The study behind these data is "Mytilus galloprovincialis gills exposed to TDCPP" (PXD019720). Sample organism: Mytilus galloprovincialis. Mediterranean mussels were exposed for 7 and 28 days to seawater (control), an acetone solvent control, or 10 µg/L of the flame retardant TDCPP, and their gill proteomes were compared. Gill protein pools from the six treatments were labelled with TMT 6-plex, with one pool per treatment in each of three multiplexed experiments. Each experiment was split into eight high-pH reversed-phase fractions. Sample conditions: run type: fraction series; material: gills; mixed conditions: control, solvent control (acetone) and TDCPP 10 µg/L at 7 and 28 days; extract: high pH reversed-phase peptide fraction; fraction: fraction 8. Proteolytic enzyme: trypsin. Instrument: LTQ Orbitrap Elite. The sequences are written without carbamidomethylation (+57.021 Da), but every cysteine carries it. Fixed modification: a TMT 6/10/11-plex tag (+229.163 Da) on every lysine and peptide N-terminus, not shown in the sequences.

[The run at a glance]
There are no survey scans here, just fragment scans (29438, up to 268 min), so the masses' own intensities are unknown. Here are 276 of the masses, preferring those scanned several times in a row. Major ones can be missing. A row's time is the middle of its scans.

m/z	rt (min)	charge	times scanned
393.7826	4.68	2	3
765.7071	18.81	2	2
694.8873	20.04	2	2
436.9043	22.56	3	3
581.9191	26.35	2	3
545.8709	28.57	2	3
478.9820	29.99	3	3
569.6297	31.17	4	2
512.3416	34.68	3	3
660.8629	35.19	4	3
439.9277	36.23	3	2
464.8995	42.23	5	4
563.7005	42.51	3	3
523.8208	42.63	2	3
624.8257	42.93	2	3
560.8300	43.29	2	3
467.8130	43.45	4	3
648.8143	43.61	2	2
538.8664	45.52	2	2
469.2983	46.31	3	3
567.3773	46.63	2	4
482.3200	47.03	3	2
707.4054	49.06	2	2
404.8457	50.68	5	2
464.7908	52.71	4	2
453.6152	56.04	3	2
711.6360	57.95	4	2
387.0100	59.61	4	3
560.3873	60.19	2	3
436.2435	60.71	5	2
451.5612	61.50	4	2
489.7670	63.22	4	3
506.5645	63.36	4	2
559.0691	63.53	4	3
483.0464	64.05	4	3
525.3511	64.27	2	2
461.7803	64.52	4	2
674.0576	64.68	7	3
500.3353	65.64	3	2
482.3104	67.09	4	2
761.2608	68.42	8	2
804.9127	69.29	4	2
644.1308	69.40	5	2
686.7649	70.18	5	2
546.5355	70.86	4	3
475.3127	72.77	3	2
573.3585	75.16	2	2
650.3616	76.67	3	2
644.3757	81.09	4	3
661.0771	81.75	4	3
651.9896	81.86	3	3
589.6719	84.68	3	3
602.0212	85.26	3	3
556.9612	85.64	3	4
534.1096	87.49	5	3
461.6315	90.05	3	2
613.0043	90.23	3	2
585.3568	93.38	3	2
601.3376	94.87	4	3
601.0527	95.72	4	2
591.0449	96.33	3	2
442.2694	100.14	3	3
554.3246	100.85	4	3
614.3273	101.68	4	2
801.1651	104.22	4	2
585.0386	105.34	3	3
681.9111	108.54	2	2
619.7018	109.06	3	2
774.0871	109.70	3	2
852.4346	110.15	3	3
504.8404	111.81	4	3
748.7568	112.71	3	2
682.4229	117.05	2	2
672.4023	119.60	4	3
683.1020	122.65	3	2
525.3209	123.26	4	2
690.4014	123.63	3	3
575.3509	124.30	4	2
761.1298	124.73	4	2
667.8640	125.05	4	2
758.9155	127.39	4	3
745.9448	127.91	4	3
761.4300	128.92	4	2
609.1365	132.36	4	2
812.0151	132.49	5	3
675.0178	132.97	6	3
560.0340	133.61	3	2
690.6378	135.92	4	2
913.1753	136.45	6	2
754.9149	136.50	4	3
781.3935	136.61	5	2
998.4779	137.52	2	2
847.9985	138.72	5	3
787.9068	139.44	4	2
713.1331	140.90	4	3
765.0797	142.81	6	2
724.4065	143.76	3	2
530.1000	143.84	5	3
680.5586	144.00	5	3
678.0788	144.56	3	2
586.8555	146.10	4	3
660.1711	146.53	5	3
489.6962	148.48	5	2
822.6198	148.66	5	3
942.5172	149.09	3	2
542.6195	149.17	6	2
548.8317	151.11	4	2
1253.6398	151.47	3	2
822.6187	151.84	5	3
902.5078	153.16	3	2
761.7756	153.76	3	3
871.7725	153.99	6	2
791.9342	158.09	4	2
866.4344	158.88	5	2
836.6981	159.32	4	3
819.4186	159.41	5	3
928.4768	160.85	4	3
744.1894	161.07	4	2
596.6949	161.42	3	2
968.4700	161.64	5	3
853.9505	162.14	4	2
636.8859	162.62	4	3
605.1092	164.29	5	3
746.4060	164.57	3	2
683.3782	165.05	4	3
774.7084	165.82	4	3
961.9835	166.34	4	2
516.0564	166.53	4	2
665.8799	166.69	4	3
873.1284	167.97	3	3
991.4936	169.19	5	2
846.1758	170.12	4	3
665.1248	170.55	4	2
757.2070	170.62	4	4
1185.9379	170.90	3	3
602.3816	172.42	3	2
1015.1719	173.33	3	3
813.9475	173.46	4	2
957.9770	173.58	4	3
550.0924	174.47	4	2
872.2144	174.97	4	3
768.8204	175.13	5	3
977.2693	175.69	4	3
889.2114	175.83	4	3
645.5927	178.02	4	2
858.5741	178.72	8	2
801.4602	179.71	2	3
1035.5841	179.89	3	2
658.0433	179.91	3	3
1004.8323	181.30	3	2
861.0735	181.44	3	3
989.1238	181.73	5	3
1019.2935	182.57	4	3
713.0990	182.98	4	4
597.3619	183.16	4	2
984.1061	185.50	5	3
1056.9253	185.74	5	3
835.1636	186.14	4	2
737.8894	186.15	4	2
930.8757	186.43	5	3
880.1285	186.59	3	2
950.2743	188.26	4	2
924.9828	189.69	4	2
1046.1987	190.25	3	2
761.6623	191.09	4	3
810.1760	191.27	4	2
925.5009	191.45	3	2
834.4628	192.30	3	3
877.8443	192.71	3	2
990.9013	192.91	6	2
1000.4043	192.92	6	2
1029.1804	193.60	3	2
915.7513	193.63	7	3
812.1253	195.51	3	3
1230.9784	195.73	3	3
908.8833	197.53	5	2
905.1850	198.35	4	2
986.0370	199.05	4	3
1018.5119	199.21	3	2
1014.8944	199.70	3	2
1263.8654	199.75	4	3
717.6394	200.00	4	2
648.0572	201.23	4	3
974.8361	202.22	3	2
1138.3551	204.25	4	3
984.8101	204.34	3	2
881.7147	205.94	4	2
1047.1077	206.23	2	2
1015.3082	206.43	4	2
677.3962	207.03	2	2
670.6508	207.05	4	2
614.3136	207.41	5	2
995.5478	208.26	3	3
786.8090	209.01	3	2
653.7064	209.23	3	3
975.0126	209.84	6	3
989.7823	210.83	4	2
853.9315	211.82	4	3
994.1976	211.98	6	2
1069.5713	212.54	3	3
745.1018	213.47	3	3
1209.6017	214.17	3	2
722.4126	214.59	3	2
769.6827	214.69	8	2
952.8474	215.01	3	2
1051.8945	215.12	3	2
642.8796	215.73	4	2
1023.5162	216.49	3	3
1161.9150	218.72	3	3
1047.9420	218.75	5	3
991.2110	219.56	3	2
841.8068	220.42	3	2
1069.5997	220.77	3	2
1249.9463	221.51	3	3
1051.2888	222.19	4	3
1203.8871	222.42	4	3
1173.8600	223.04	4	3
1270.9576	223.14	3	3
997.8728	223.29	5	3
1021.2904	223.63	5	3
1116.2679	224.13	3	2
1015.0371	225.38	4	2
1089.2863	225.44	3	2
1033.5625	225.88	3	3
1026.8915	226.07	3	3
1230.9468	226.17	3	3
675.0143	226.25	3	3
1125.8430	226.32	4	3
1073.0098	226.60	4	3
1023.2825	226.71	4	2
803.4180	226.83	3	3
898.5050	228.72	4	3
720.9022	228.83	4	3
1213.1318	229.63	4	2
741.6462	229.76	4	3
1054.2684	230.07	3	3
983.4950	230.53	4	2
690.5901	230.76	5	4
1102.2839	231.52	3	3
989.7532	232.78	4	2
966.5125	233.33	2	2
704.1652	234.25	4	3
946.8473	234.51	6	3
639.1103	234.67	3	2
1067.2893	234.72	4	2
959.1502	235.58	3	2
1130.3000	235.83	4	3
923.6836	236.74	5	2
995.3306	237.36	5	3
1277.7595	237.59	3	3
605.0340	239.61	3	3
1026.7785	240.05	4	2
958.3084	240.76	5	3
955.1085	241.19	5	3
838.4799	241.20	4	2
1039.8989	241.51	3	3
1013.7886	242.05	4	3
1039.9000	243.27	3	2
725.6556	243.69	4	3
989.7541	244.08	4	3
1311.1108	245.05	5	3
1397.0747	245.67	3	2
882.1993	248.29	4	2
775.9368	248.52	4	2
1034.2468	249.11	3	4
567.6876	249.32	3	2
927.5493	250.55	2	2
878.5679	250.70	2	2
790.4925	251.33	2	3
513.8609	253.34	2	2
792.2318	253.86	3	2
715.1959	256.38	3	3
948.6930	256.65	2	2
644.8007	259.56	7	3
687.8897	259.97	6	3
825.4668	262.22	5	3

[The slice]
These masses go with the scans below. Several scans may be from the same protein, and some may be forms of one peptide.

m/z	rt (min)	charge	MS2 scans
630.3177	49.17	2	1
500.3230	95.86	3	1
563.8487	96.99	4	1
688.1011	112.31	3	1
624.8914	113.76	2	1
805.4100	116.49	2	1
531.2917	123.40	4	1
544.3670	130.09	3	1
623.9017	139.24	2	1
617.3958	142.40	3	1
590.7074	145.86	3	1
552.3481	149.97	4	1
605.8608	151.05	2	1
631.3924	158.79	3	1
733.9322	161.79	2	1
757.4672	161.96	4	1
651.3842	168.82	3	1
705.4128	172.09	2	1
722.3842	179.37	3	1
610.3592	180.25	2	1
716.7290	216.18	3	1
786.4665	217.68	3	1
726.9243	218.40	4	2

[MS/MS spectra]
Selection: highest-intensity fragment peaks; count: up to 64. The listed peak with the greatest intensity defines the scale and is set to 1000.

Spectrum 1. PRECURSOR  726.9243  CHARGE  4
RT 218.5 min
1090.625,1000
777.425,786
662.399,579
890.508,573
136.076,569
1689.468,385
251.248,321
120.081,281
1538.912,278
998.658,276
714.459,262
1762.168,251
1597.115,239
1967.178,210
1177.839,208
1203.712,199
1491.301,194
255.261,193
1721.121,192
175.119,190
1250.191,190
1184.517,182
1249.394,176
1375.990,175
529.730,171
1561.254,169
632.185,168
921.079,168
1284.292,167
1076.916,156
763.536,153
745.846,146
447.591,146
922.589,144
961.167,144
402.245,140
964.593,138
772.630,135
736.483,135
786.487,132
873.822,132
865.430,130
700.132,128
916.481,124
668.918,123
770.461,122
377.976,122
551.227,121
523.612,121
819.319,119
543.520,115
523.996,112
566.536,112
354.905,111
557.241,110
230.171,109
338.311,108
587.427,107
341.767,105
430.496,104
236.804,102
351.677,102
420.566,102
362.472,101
What each peak is:
  1090.625 y9
  777.425 y6
  662.399 y5
  890.508 y7
  136.076 immonium Y
  120.081 immonium F
  1538.912 b10
  1203.712 y10
  175.119 y1
  402.245 y3
  230.171 cleaved tag
  587.427 b1
First choice: KPLHYAAELGYISIIDFLVQR (90%)
Source protein: Uncharacterized protein (MGAL_10B005399, A0A8B6FD06)

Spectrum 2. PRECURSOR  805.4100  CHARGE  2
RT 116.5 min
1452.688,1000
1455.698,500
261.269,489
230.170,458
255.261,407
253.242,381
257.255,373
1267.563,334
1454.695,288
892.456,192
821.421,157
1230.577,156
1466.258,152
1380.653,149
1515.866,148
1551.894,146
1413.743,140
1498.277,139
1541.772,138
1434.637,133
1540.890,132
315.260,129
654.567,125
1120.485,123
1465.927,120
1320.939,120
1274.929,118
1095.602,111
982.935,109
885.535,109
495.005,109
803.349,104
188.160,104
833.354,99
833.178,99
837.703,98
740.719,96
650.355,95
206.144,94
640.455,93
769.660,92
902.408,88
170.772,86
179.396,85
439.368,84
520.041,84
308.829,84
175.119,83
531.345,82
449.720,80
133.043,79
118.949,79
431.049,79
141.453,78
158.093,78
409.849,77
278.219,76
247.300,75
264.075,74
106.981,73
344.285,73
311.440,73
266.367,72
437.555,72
What each peak is:
  230.170 cleaved tag
  1267.563 y11
  892.456 b6
  821.421 b5
  315.260 a1
  1120.485 y10
  650.355 b3
  175.119 y1
  133.043 immonium C(cam)
  158.093 y1-NH3
First choice: IFCNGAVGCINR (90%)
Source protein: Uncharacterized protein (MGAL_10B077959, A0A8B6D786)

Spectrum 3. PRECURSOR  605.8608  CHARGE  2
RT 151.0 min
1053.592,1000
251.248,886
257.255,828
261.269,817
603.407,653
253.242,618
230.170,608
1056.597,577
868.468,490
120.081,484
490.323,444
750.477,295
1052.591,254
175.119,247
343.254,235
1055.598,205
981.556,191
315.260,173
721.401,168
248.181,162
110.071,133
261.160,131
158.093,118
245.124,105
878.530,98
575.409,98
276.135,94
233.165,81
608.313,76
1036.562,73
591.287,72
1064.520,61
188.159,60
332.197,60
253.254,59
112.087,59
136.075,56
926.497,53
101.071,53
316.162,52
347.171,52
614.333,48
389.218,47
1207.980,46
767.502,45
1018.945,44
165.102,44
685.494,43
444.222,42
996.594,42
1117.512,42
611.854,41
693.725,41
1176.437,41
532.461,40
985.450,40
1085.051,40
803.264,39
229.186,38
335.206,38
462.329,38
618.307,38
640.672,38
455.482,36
What each peak is:
  603.407 b3
  230.170 cleaved tag
  868.468 y7
  120.081 immonium F
  490.323 b2
  750.477 b4
  175.119 y1
  343.254 b1
  315.260 a1
  721.401 y6
  158.093 y1-NH3
  245.124 y2-NH3
  878.530 b5
  575.409 a3
  608.313 y5
  591.287 y5-NH3
  112.087 immonium R-NH3
  101.071 immonium Q
  316.162 y3-NH3
  347.171 int. FQA
  389.218 int. IFQ
  444.222 y4-NH3
  462.329 a2
First choice: IFIFQASR (99%)
Source protein: Caspase family p20 domain-containing protein (MGAL_10B021956, A0A8B6H770)

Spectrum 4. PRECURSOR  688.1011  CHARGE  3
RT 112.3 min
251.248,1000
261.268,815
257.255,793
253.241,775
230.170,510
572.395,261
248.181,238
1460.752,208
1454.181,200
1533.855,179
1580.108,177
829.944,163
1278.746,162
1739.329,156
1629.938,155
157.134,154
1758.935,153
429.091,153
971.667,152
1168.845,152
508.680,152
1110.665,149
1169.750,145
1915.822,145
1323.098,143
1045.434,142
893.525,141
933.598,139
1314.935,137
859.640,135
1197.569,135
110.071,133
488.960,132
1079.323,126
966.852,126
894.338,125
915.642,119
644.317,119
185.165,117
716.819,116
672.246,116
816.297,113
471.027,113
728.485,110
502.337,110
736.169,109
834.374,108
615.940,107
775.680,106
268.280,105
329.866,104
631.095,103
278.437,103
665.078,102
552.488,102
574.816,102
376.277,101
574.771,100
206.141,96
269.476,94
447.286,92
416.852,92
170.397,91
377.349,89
What each peak is:
  230.170 cleaved tag
  572.395 y3
  971.667 b5
  1169.750 b7
  893.525 y6
  376.277 y1
First choice: KTLLGPTYGTPVK (35%)
Source protein: Cilia- and flagella-associated protein 251 (MGAL_10B054401, A0A8B6G643), if the peptide is right

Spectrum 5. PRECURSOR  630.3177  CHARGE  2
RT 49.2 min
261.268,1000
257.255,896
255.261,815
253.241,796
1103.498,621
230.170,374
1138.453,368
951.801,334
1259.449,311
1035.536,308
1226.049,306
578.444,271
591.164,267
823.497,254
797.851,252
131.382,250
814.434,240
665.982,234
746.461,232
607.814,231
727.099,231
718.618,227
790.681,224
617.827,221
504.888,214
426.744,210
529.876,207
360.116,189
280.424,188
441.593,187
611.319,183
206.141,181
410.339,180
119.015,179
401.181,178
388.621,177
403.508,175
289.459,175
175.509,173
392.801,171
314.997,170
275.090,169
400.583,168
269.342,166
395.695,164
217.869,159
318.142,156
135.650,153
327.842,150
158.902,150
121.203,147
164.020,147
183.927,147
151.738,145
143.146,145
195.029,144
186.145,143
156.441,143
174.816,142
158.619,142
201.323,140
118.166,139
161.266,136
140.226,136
What each peak is: -
First choice: no reliable match

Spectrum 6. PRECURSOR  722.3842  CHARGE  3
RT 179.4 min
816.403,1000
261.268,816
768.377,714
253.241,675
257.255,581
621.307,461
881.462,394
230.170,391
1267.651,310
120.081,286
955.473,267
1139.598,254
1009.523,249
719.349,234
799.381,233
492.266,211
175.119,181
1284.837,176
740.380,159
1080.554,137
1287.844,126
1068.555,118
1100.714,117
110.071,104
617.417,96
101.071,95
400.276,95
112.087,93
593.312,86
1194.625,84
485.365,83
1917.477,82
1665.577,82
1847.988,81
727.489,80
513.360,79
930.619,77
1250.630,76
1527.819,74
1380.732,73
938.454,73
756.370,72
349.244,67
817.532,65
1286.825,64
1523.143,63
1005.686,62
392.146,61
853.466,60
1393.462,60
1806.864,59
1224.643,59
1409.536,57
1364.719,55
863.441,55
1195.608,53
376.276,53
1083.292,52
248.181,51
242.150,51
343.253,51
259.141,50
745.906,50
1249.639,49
What each peak is:
  816.403 y7
  768.377 b4
  621.307 b3
  881.462 b5
  230.170 cleaved tag
  1267.651 y11-NH3
  120.081 immonium F
  955.473 y8-NH3
  1139.598 y10-NH3
  1009.523 b6
  719.349 y6
  799.381 y7-NH3
  492.266 b2
  175.119 y1
  740.380 a4
  1080.554 b7
  1068.555 y9-NH3
  101.071 immonium Q
  112.087 immonium R-NH3
  593.312 a3
  1527.819 y13-NH3
  1380.732 y12-NH3
  349.244 a1
  392.146 int. DEF
  853.466 a5
  863.441 b5-H2O
  242.150 int. LQ
  259.141 y2-NH3
First choice: FDEFLQAIRPPMSQTR (99%)
Source protein: EF-hand domain-containing protein (MGAL_10B017415, A0A8B6ELY9)

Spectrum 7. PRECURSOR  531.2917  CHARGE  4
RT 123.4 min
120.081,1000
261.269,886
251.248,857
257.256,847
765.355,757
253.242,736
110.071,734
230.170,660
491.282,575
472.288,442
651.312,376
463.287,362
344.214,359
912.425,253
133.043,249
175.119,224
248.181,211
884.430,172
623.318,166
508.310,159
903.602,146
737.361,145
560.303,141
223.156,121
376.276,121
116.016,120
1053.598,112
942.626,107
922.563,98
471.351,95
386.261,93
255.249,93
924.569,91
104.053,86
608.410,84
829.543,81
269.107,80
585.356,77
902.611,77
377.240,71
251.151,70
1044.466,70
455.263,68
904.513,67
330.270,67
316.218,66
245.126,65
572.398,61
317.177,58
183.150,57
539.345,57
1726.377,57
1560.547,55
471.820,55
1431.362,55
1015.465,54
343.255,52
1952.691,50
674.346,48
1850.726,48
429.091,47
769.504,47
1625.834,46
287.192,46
What each peak is:
  120.081 immonium F
  765.355 b5
  110.071 immonium H
  230.170 cleaved tag
  491.282 b3
  472.288 y4
  651.312 b4
  463.287 a3
  344.214 b2
  912.425 b6
  133.043 immonium C(cam)
  175.119 y1
  884.430 a6
  623.318 a4
  737.361 a5
  223.156 int. HL-CO
  942.626 y6
  471.351 int. LK
  104.053 immonium M
  608.410 int. HLK
  829.543 y5
  269.107 int. MH
  251.151 int. HL
  455.263 y4-NH3
  316.218 a2
  245.126 y2-NH3
  471.820 y6++
  287.192 b1
First choice: GGFCNFMHLKPISR (99%)
Source protein: Splicing factor U2AF 35 kDa subunit (MGAL_10B018936, A0A8B6ECS1)

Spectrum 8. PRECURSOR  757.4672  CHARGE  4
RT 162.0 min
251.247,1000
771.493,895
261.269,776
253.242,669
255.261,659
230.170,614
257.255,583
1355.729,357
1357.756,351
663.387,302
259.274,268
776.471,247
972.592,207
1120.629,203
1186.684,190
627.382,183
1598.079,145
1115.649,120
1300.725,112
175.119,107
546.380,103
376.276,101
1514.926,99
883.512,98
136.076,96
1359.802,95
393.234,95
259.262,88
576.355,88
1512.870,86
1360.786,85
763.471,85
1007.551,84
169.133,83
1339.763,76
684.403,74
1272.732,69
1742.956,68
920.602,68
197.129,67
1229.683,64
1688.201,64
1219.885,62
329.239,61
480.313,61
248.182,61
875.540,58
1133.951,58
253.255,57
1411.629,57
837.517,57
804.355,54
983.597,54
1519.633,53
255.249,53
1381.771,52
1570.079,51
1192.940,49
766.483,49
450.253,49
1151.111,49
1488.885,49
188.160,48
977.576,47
What each peak is:
  771.493 y5
  230.170 cleaved tag
  546.380 y3
  376.276 y1
  136.076 immonium Y
  393.234 b1
  920.602 b4
  450.253 b2
First choice: YGLKPSEYYLLLKPQGLK (90%)
Source protein: Transporter (MGAL_10B032290, A0A8B6HIQ2)

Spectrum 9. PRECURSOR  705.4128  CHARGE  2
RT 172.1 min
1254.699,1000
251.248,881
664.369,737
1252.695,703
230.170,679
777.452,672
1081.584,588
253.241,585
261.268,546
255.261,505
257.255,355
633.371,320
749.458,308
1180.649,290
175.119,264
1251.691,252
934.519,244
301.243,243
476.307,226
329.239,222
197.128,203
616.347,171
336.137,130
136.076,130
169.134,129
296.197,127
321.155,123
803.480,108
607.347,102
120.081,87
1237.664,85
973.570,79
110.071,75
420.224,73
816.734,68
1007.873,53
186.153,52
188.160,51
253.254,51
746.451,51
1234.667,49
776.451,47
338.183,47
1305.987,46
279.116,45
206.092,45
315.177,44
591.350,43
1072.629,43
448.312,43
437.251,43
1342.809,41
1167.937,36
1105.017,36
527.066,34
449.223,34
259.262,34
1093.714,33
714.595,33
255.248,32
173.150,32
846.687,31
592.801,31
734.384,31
What each peak is:
  664.369 b4
  230.170 cleaved tag
  777.452 b5
  1081.584 y9
  633.371 y5
  749.458 a5
  175.119 y1
  934.519 y8
  301.243 a1
  476.307 b2
  329.239 b1
  616.347 y5-NH3
  336.137 int. FMG
  136.076 immonium Y
  296.197 int. PVV
  321.155 y2-NH3
  803.480 y7
  607.347 b3
  120.081 immonium F
  973.570 b7
  420.224 y3-NH3
  746.451 y6
  338.183 y2
  448.312 a2
  437.251 y3
  449.223 int. FMGI
First choice: VFMGIPVVYR (99%)
Source protein: Uncharacterized protein (MGAL_10B005399, A0A8B6FD06)

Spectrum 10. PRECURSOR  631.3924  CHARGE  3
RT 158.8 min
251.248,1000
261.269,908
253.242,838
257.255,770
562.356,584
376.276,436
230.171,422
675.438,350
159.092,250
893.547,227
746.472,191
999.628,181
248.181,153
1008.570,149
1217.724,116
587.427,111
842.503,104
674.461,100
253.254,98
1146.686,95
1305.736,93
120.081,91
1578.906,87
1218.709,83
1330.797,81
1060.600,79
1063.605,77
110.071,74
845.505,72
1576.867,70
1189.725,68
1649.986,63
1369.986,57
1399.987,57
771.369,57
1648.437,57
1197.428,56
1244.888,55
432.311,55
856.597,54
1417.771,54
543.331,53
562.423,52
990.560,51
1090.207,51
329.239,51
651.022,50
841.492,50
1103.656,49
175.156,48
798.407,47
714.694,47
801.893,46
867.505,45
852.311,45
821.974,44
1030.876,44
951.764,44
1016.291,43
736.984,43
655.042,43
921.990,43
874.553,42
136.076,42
What each peak is:
  562.356 y2
  376.276 y1
  230.171 cleaved tag
  675.438 y3
  159.092 immonium W
  893.547 y5
  746.472 y4
  999.628 b5
  1008.570 y6
  1217.724 b7
  587.427 b1
  674.461 b2
  1146.686 b6
  1305.736 y9
  120.081 immonium F
  1218.709 y8
  1330.797 b8
  1189.725 a7
  990.560 y6-H2O
  1103.656 y7-H2O
First choice: KSPIDFALWK (99%)
Source protein: cysteine--tRNA ligase (MGAL_10B051928, A0A8B6F3Y2)

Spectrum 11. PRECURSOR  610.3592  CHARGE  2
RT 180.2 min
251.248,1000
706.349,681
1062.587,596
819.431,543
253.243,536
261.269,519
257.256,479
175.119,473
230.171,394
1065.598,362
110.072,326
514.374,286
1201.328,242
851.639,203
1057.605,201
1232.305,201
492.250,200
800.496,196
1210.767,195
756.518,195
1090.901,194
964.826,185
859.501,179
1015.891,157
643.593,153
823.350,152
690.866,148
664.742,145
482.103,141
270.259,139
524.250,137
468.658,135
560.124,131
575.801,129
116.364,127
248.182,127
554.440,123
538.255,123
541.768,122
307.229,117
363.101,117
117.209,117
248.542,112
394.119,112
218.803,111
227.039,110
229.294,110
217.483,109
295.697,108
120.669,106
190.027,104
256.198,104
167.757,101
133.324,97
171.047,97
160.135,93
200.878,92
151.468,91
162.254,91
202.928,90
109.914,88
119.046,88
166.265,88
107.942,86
What each peak is:
  706.349 b4
  819.431 b5
  175.119 y1
  230.171 cleaved tag
  514.374 y4
  492.250 b2
  859.501 y7
First choice: MMVDLLLR (95%)
Source protein: Uncharacterized protein (MGAL_10B005399, A0A8B6FD06)

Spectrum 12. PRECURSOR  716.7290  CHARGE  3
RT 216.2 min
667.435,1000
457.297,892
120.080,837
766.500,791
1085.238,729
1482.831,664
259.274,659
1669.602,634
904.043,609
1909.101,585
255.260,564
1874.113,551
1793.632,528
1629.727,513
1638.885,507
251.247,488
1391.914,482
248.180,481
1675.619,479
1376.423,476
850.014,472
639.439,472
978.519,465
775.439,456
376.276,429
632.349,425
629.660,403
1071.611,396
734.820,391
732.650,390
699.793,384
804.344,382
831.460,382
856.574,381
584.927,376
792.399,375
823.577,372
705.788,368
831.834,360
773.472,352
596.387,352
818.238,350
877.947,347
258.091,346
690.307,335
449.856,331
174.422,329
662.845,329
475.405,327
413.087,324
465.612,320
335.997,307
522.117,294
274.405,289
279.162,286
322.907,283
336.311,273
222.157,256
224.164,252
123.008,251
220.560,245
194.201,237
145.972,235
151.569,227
What each peak is:
  667.435 b5
  457.297 b3
  120.080 immonium F
  766.500 b6
  639.439 a5
  978.519 y6
  376.276 y1
  831.460 y5
First choice: GGIPIVFPCFGPWDK (90%)
Source protein: glucose-6-phosphate 1-epimerase (MGAL_10B009087, A0A8B6ES54)

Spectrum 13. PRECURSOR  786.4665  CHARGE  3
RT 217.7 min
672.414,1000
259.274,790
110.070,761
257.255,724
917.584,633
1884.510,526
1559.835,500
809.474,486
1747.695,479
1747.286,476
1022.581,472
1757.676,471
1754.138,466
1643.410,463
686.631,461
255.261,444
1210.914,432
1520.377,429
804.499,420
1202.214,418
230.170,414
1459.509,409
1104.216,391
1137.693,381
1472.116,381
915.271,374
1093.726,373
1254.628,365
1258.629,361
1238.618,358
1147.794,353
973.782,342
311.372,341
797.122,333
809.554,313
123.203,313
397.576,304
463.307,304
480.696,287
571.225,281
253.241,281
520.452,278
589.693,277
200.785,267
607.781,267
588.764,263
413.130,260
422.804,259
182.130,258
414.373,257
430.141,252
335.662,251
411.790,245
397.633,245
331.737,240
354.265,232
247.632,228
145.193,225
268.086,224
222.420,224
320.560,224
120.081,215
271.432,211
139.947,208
What each peak is:
  672.414 b4
  110.070 immonium H
  917.584 y6
  809.474 b5
  804.499 y5
  230.170 cleaved tag
  463.307 y2
  120.081 immonium F
First choice: TVLEHFSGLNILDILSK (90%)
Source protein: Fibrinogen C-terminal domain-containing protein (MGAL_10B038501, A0A8B6G6L1)

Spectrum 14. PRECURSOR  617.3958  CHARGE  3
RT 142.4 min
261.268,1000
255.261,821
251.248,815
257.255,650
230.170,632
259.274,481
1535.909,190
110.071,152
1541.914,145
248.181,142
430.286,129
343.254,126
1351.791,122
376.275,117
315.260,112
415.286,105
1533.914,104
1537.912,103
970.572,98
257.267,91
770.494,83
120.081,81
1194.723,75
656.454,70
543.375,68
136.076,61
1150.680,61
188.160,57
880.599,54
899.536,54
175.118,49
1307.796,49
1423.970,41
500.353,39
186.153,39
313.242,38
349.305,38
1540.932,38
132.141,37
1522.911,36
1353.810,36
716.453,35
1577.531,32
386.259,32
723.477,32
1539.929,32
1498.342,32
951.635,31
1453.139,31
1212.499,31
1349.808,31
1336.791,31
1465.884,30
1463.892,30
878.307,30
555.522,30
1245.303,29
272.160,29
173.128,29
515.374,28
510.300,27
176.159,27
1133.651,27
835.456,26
What each peak is:
  230.170 cleaved tag
  430.286 b2
  343.254 b1
  376.275 y1
  315.260 a1
  970.572 b7
  770.494 b5
  120.081 immonium F
  1194.723 y6
  656.454 b4
  543.375 b3
  880.599 y3
  899.536 b6
  1307.796 y7
  951.635 y4
  515.374 a3
First choice: ISIINEAFKK (90%)
Source protein: EF-hand domain-containing protein (MGAL_10B017415, A0A8B6ELY9)

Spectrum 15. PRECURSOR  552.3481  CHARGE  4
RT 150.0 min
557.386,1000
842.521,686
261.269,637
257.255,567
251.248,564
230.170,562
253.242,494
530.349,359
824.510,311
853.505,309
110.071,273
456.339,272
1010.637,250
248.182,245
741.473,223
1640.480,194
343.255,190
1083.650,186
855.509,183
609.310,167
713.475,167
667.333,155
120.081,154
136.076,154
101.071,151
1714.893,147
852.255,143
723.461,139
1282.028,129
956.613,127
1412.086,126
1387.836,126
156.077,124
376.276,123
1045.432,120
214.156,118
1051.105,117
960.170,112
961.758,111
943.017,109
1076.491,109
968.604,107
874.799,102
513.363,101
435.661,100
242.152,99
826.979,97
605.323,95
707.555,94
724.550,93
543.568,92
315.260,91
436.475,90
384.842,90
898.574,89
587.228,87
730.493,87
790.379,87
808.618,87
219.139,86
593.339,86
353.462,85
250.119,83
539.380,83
What each peak is:
  557.386 b3
  842.521 b6
  230.170 cleaved tag
  530.349 y3
  824.510 b6-H2O
  456.339 b2
  1010.637 y8
  741.473 b5
  343.255 b1
  713.475 a5
  101.071 immonium Q
  723.461 b5-H2O
  376.276 y1
  315.260 a1
  539.380 b3-H2O
First choice: IITPSTLQIPGGLRPGK (99%)
Source protein: Galectin 1 (A0A0C5Q4E5)

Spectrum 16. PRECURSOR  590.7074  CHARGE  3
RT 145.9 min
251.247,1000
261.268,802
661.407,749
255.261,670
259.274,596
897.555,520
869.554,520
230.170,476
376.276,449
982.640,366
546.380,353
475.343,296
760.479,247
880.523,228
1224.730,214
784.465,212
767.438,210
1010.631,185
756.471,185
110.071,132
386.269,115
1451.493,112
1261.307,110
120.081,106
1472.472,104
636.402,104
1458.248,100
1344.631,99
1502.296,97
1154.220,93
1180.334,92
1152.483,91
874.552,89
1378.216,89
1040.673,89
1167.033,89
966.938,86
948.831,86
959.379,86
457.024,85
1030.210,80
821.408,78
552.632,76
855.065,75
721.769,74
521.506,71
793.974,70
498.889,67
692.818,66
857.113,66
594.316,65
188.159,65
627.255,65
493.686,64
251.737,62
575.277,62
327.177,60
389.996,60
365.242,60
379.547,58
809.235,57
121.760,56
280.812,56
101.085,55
What each peak is:
  661.407 y4
  897.555 b6
  869.554 a6
  230.170 cleaved tag
  376.276 y1
  982.640 a7
  546.380 y3
  475.343 y2
  760.479 y5
  880.523 b6-NH3
  1224.730 b9
  784.465 b5
  767.438 b5-NH3
  1010.631 b7
  756.471 a5
  386.269 b1
  636.402 b4-NH3
First choice: RPIGMLLVDAVK (99%)
Source protein: Dynein heavy chain, axonemal (MGAL_10B071738, A0A8B6E1I1)

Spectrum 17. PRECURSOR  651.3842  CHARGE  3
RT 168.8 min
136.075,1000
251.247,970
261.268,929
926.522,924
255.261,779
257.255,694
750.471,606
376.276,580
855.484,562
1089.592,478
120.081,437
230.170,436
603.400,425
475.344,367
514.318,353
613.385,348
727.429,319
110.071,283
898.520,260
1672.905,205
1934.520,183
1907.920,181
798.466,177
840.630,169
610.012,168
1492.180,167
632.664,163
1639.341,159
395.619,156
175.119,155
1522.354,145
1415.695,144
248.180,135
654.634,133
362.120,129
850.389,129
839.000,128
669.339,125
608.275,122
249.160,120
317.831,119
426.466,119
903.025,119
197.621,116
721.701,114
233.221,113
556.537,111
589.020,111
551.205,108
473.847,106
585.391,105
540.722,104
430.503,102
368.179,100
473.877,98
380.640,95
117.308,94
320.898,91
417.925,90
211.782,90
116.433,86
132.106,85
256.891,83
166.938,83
What each peak is:
  136.075 immonium Y
  926.522 b8
  750.471 y4
  376.276 y1
  855.484 b7
  1089.592 b9
  120.081 immonium F
  230.170 cleaved tag
  603.400 y3
  475.344 y2
  514.318 b3
  613.385 b4
  727.429 b5
  798.466 b6
  585.391 y3-H2O
First choice: GINVNAGAYIFQVK (99%)
Source protein: Galectin 1 (A0A0C5Q4E5)

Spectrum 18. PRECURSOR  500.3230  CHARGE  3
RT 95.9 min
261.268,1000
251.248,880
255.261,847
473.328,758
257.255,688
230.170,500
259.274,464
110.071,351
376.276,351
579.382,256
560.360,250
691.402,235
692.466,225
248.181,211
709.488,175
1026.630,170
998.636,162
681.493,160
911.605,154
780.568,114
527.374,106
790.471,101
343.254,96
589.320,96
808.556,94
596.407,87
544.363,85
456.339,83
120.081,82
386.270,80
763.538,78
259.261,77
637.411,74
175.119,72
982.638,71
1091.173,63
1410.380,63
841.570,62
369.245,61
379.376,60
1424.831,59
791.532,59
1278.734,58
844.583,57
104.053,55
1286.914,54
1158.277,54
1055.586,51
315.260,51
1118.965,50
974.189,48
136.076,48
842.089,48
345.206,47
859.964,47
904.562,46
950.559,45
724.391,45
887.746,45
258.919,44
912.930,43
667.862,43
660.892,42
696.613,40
What each peak is:
  473.328 y2
  230.170 cleaved tag
  376.276 y1
  579.382 b3-NH3
  560.360 y3
  691.402 y4
  692.466 b4-NH3
  709.488 b4
  1026.630 b7
  998.636 y7-H2O
  681.493 a4
  780.568 a5
  790.471 y5
  808.556 b5
  596.407 b3
  386.270 b1
  791.532 b5-NH3
  104.053 immonium M
First choice: RPLIVMSPK (99%)
Source protein: 2-oxoglutarate dehydrogenase, mitochondrial (MGAL_10B090584, A0A8B6D0A9)

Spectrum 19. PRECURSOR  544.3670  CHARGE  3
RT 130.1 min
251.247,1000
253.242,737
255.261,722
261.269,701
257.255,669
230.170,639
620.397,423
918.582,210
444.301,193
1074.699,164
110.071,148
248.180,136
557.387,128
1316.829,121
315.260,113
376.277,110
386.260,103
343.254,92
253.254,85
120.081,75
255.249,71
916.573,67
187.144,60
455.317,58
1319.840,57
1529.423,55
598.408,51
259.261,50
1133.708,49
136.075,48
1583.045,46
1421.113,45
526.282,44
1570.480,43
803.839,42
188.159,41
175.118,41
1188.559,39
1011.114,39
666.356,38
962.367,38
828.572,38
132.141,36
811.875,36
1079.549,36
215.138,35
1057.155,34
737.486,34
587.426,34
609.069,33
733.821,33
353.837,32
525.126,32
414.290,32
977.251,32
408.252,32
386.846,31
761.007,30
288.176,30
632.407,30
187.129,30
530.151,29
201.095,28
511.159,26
What each peak is:
  230.170 cleaved tag
  620.397 y3
  444.301 b2
  1074.699 y5
  557.387 b3
  315.260 a1
  376.277 y1
  343.254 b1
  120.081 immonium F
First choice: ITIPKPFK (40%)
Source protein: Protein FAM161A (MGAL_10B076631, A0A8B6CW84), if the peptide is right

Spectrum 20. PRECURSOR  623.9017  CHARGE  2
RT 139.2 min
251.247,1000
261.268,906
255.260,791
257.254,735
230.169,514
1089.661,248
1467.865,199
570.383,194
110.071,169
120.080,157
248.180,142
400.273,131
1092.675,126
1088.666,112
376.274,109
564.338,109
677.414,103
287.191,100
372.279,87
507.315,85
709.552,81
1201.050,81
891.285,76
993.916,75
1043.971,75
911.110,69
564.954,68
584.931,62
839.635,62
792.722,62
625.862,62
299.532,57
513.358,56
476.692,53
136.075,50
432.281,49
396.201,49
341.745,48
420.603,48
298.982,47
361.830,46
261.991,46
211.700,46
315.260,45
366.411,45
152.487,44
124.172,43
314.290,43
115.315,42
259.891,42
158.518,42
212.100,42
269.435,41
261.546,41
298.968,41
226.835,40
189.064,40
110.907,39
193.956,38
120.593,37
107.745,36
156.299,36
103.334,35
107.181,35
What each peak is:
  230.169 cleaved tag
  570.383 b4
  400.273 b2
  376.274 y1
  564.338 y3
  677.414 y4
  287.191 b1
  372.279 a2
  507.315 y2
  513.358 b3
First choice: GILGIGMK (90%)
Source protein: PDZ domain-containing protein (MGAL_10B048500, A0A8B6EFB2)

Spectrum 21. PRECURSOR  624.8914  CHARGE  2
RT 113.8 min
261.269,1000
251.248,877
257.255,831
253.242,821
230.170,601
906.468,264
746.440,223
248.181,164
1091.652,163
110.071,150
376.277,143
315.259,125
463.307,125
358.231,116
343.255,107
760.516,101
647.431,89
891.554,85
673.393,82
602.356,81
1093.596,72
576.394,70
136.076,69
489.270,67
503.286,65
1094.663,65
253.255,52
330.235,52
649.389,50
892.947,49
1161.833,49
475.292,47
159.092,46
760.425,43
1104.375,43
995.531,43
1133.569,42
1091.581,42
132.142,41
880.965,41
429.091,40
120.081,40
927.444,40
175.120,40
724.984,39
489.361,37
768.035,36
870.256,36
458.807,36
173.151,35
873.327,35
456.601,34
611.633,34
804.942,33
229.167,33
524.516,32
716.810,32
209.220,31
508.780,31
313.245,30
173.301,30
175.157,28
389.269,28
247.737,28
What each peak is:
  230.170 cleaved tag
  376.277 y1
  358.231 b1
  760.516 y5
  647.431 y4
  891.554 y6
  673.393 b4
  602.356 b3
  576.394 y3
  489.270 b2
  330.235 a1
  760.425 b5
  489.361 y2
First choice: QMLASLK (90%)
Source protein: Protein kinase domain-containing protein (MGAL_10B041998, A0A8B6DPF9)

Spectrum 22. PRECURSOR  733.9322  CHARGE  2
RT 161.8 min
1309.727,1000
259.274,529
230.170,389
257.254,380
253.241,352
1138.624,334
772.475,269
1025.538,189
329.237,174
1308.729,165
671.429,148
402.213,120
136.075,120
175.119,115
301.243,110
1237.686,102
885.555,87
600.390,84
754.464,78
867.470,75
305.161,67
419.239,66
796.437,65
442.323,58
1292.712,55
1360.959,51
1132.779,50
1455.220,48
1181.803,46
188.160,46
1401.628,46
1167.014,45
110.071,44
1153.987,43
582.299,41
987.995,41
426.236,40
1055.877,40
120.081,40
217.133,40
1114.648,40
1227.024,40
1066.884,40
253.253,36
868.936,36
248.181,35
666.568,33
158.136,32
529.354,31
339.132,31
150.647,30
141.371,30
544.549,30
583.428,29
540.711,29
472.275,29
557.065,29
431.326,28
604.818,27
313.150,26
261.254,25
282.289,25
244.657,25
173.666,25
What each peak is:
  230.170 cleaved tag
  1138.624 y10
  772.475 b6
  1025.538 y9
  329.237 b1
  671.429 b5
  402.213 y3-NH3
  136.075 immonium Y
  175.119 y1
  301.243 a1
  885.555 b7
  600.390 b4
  754.464 b6-H2O
  867.470 y7
  305.161 y2-NH3
  419.239 y3
  796.437 y6
  442.323 b2
  582.299 y4
  120.081 immonium F
  529.354 b3
First choice: VISAATLYPFR (99%)
Source protein: Hint domain-containing protein (MGAL_10B072458, A0A8B6HLF2)

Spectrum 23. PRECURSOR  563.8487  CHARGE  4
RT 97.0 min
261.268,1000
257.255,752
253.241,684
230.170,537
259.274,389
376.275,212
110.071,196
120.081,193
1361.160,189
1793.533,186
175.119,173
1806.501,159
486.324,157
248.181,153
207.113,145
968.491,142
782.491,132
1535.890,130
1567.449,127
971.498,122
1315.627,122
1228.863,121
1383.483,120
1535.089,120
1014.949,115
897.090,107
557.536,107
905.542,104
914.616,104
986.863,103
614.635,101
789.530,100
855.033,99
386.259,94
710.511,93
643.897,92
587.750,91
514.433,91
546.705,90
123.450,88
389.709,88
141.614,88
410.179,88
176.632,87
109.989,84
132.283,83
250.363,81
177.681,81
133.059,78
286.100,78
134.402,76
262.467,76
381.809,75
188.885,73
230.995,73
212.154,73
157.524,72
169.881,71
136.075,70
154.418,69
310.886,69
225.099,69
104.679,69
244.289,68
What each peak is: -
First choice: unidentified

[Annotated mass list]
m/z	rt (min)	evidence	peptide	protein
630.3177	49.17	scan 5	unlabelled	-
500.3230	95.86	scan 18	RPLIVMSPK	2-oxoglutarate dehydrogenase, mitochondrial (A0A8B6D0A9)
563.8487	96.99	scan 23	unlabelled	-
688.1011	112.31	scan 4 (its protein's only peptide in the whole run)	KTLLGPTYGTPVK (only a guess)	Cilia- and flagella-associated protein 251 (A0A8B6G643), if the peptide is right (rests on one peptide)
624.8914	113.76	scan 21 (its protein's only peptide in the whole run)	QMLASLK	Protein kinase domain-containing protein (A0A8B6DPF9) (rests on one peptide)
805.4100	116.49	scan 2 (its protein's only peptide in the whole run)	IFCNGAVGCINR	Uncharacterized protein (A0A8B6D786) (rests on one peptide)
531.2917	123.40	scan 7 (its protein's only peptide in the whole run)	GGFCNFMHLKPISR	Splicing factor U2AF 35 kDa subunit (A0A8B6ECS1) (rests on one peptide)
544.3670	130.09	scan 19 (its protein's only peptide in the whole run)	ITIPKPFK (only a guess)	Protein FAM161A (A0A8B6CW84), if the peptide is right (rests on one peptide)
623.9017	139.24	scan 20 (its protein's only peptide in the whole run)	GILGIGMK	PDZ domain-containing protein (A0A8B6EFB2) (rests on one peptide)
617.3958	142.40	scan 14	ISIINEAFKK	EF-hand domain-containing protein (A0A8B6ELY9)
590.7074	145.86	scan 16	RPIGMLLVDAVK	Dynein heavy chain, axonemal (A0A8B6E1I1)
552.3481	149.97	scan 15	IITPSTLQIPGGLRPGK	Galectin 1 (A0A0C5Q4E5)
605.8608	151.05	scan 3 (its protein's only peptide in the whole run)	IFIFQASR	Caspase family p20 domain-containing protein (A0A8B6H770) (rests on one peptide)
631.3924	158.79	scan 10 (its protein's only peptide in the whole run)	KSPIDFALWK	cysteine--tRNA ligase (A0A8B6F3Y2) (rests on one peptide)
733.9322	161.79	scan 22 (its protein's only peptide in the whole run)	VISAATLYPFR	Hint domain-containing protein (A0A8B6HLF2) (rests on one peptide)
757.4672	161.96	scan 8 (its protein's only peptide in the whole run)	YGLKPSEYYLLLKPQGLK	Transporter (A0A8B6HIQ2) (rests on one peptide)
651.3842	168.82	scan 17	GINVNAGAYIFQVK	Galectin 1 (A0A0C5Q4E5)
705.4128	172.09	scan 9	VFMGIPVVYR	Uncharacterized protein (A0A8B6FD06)
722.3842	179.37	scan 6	FDEFLQAIRPPMSQTR	EF-hand domain-containing protein (A0A8B6ELY9)
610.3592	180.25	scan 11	MMVDLLLR	Uncharacterized protein (A0A8B6FD06)
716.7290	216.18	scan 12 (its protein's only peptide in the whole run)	GGIPIVFPCFGPWDK	glucose-6-phosphate 1-epimerase (A0A8B6ES54) (rests on one peptide)
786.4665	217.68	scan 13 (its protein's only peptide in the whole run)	TVLEHFSGLNILDILSK	Fibrinogen C-terminal domain-containing protein (A0A8B6G6L1) (rests on one peptide)
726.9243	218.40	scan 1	KPLHYAAELGYISIIDFLVQR	Uncharacterized protein (A0A8B6FD06)

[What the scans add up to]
- Scans 1, 9 and 11: 3 peptides of Uncharacterized protein (MGAL_10B005399, A0A8B6FD06). These scans cover residues 247-254, 301-321 and 565-574 of its 596 residues.
- Scans 6 and 14: 2 peptides of EF-hand domain-containing protein (MGAL_10B017415, A0A8B6ELY9). These scans cover residues 51-76 of its 161 residues.
- Scans 15 and 17: 2 peptides of Galectin 1 (A0A0C5Q4E5). These scans cover residues 8-24 and 401-414 of its 555 residues.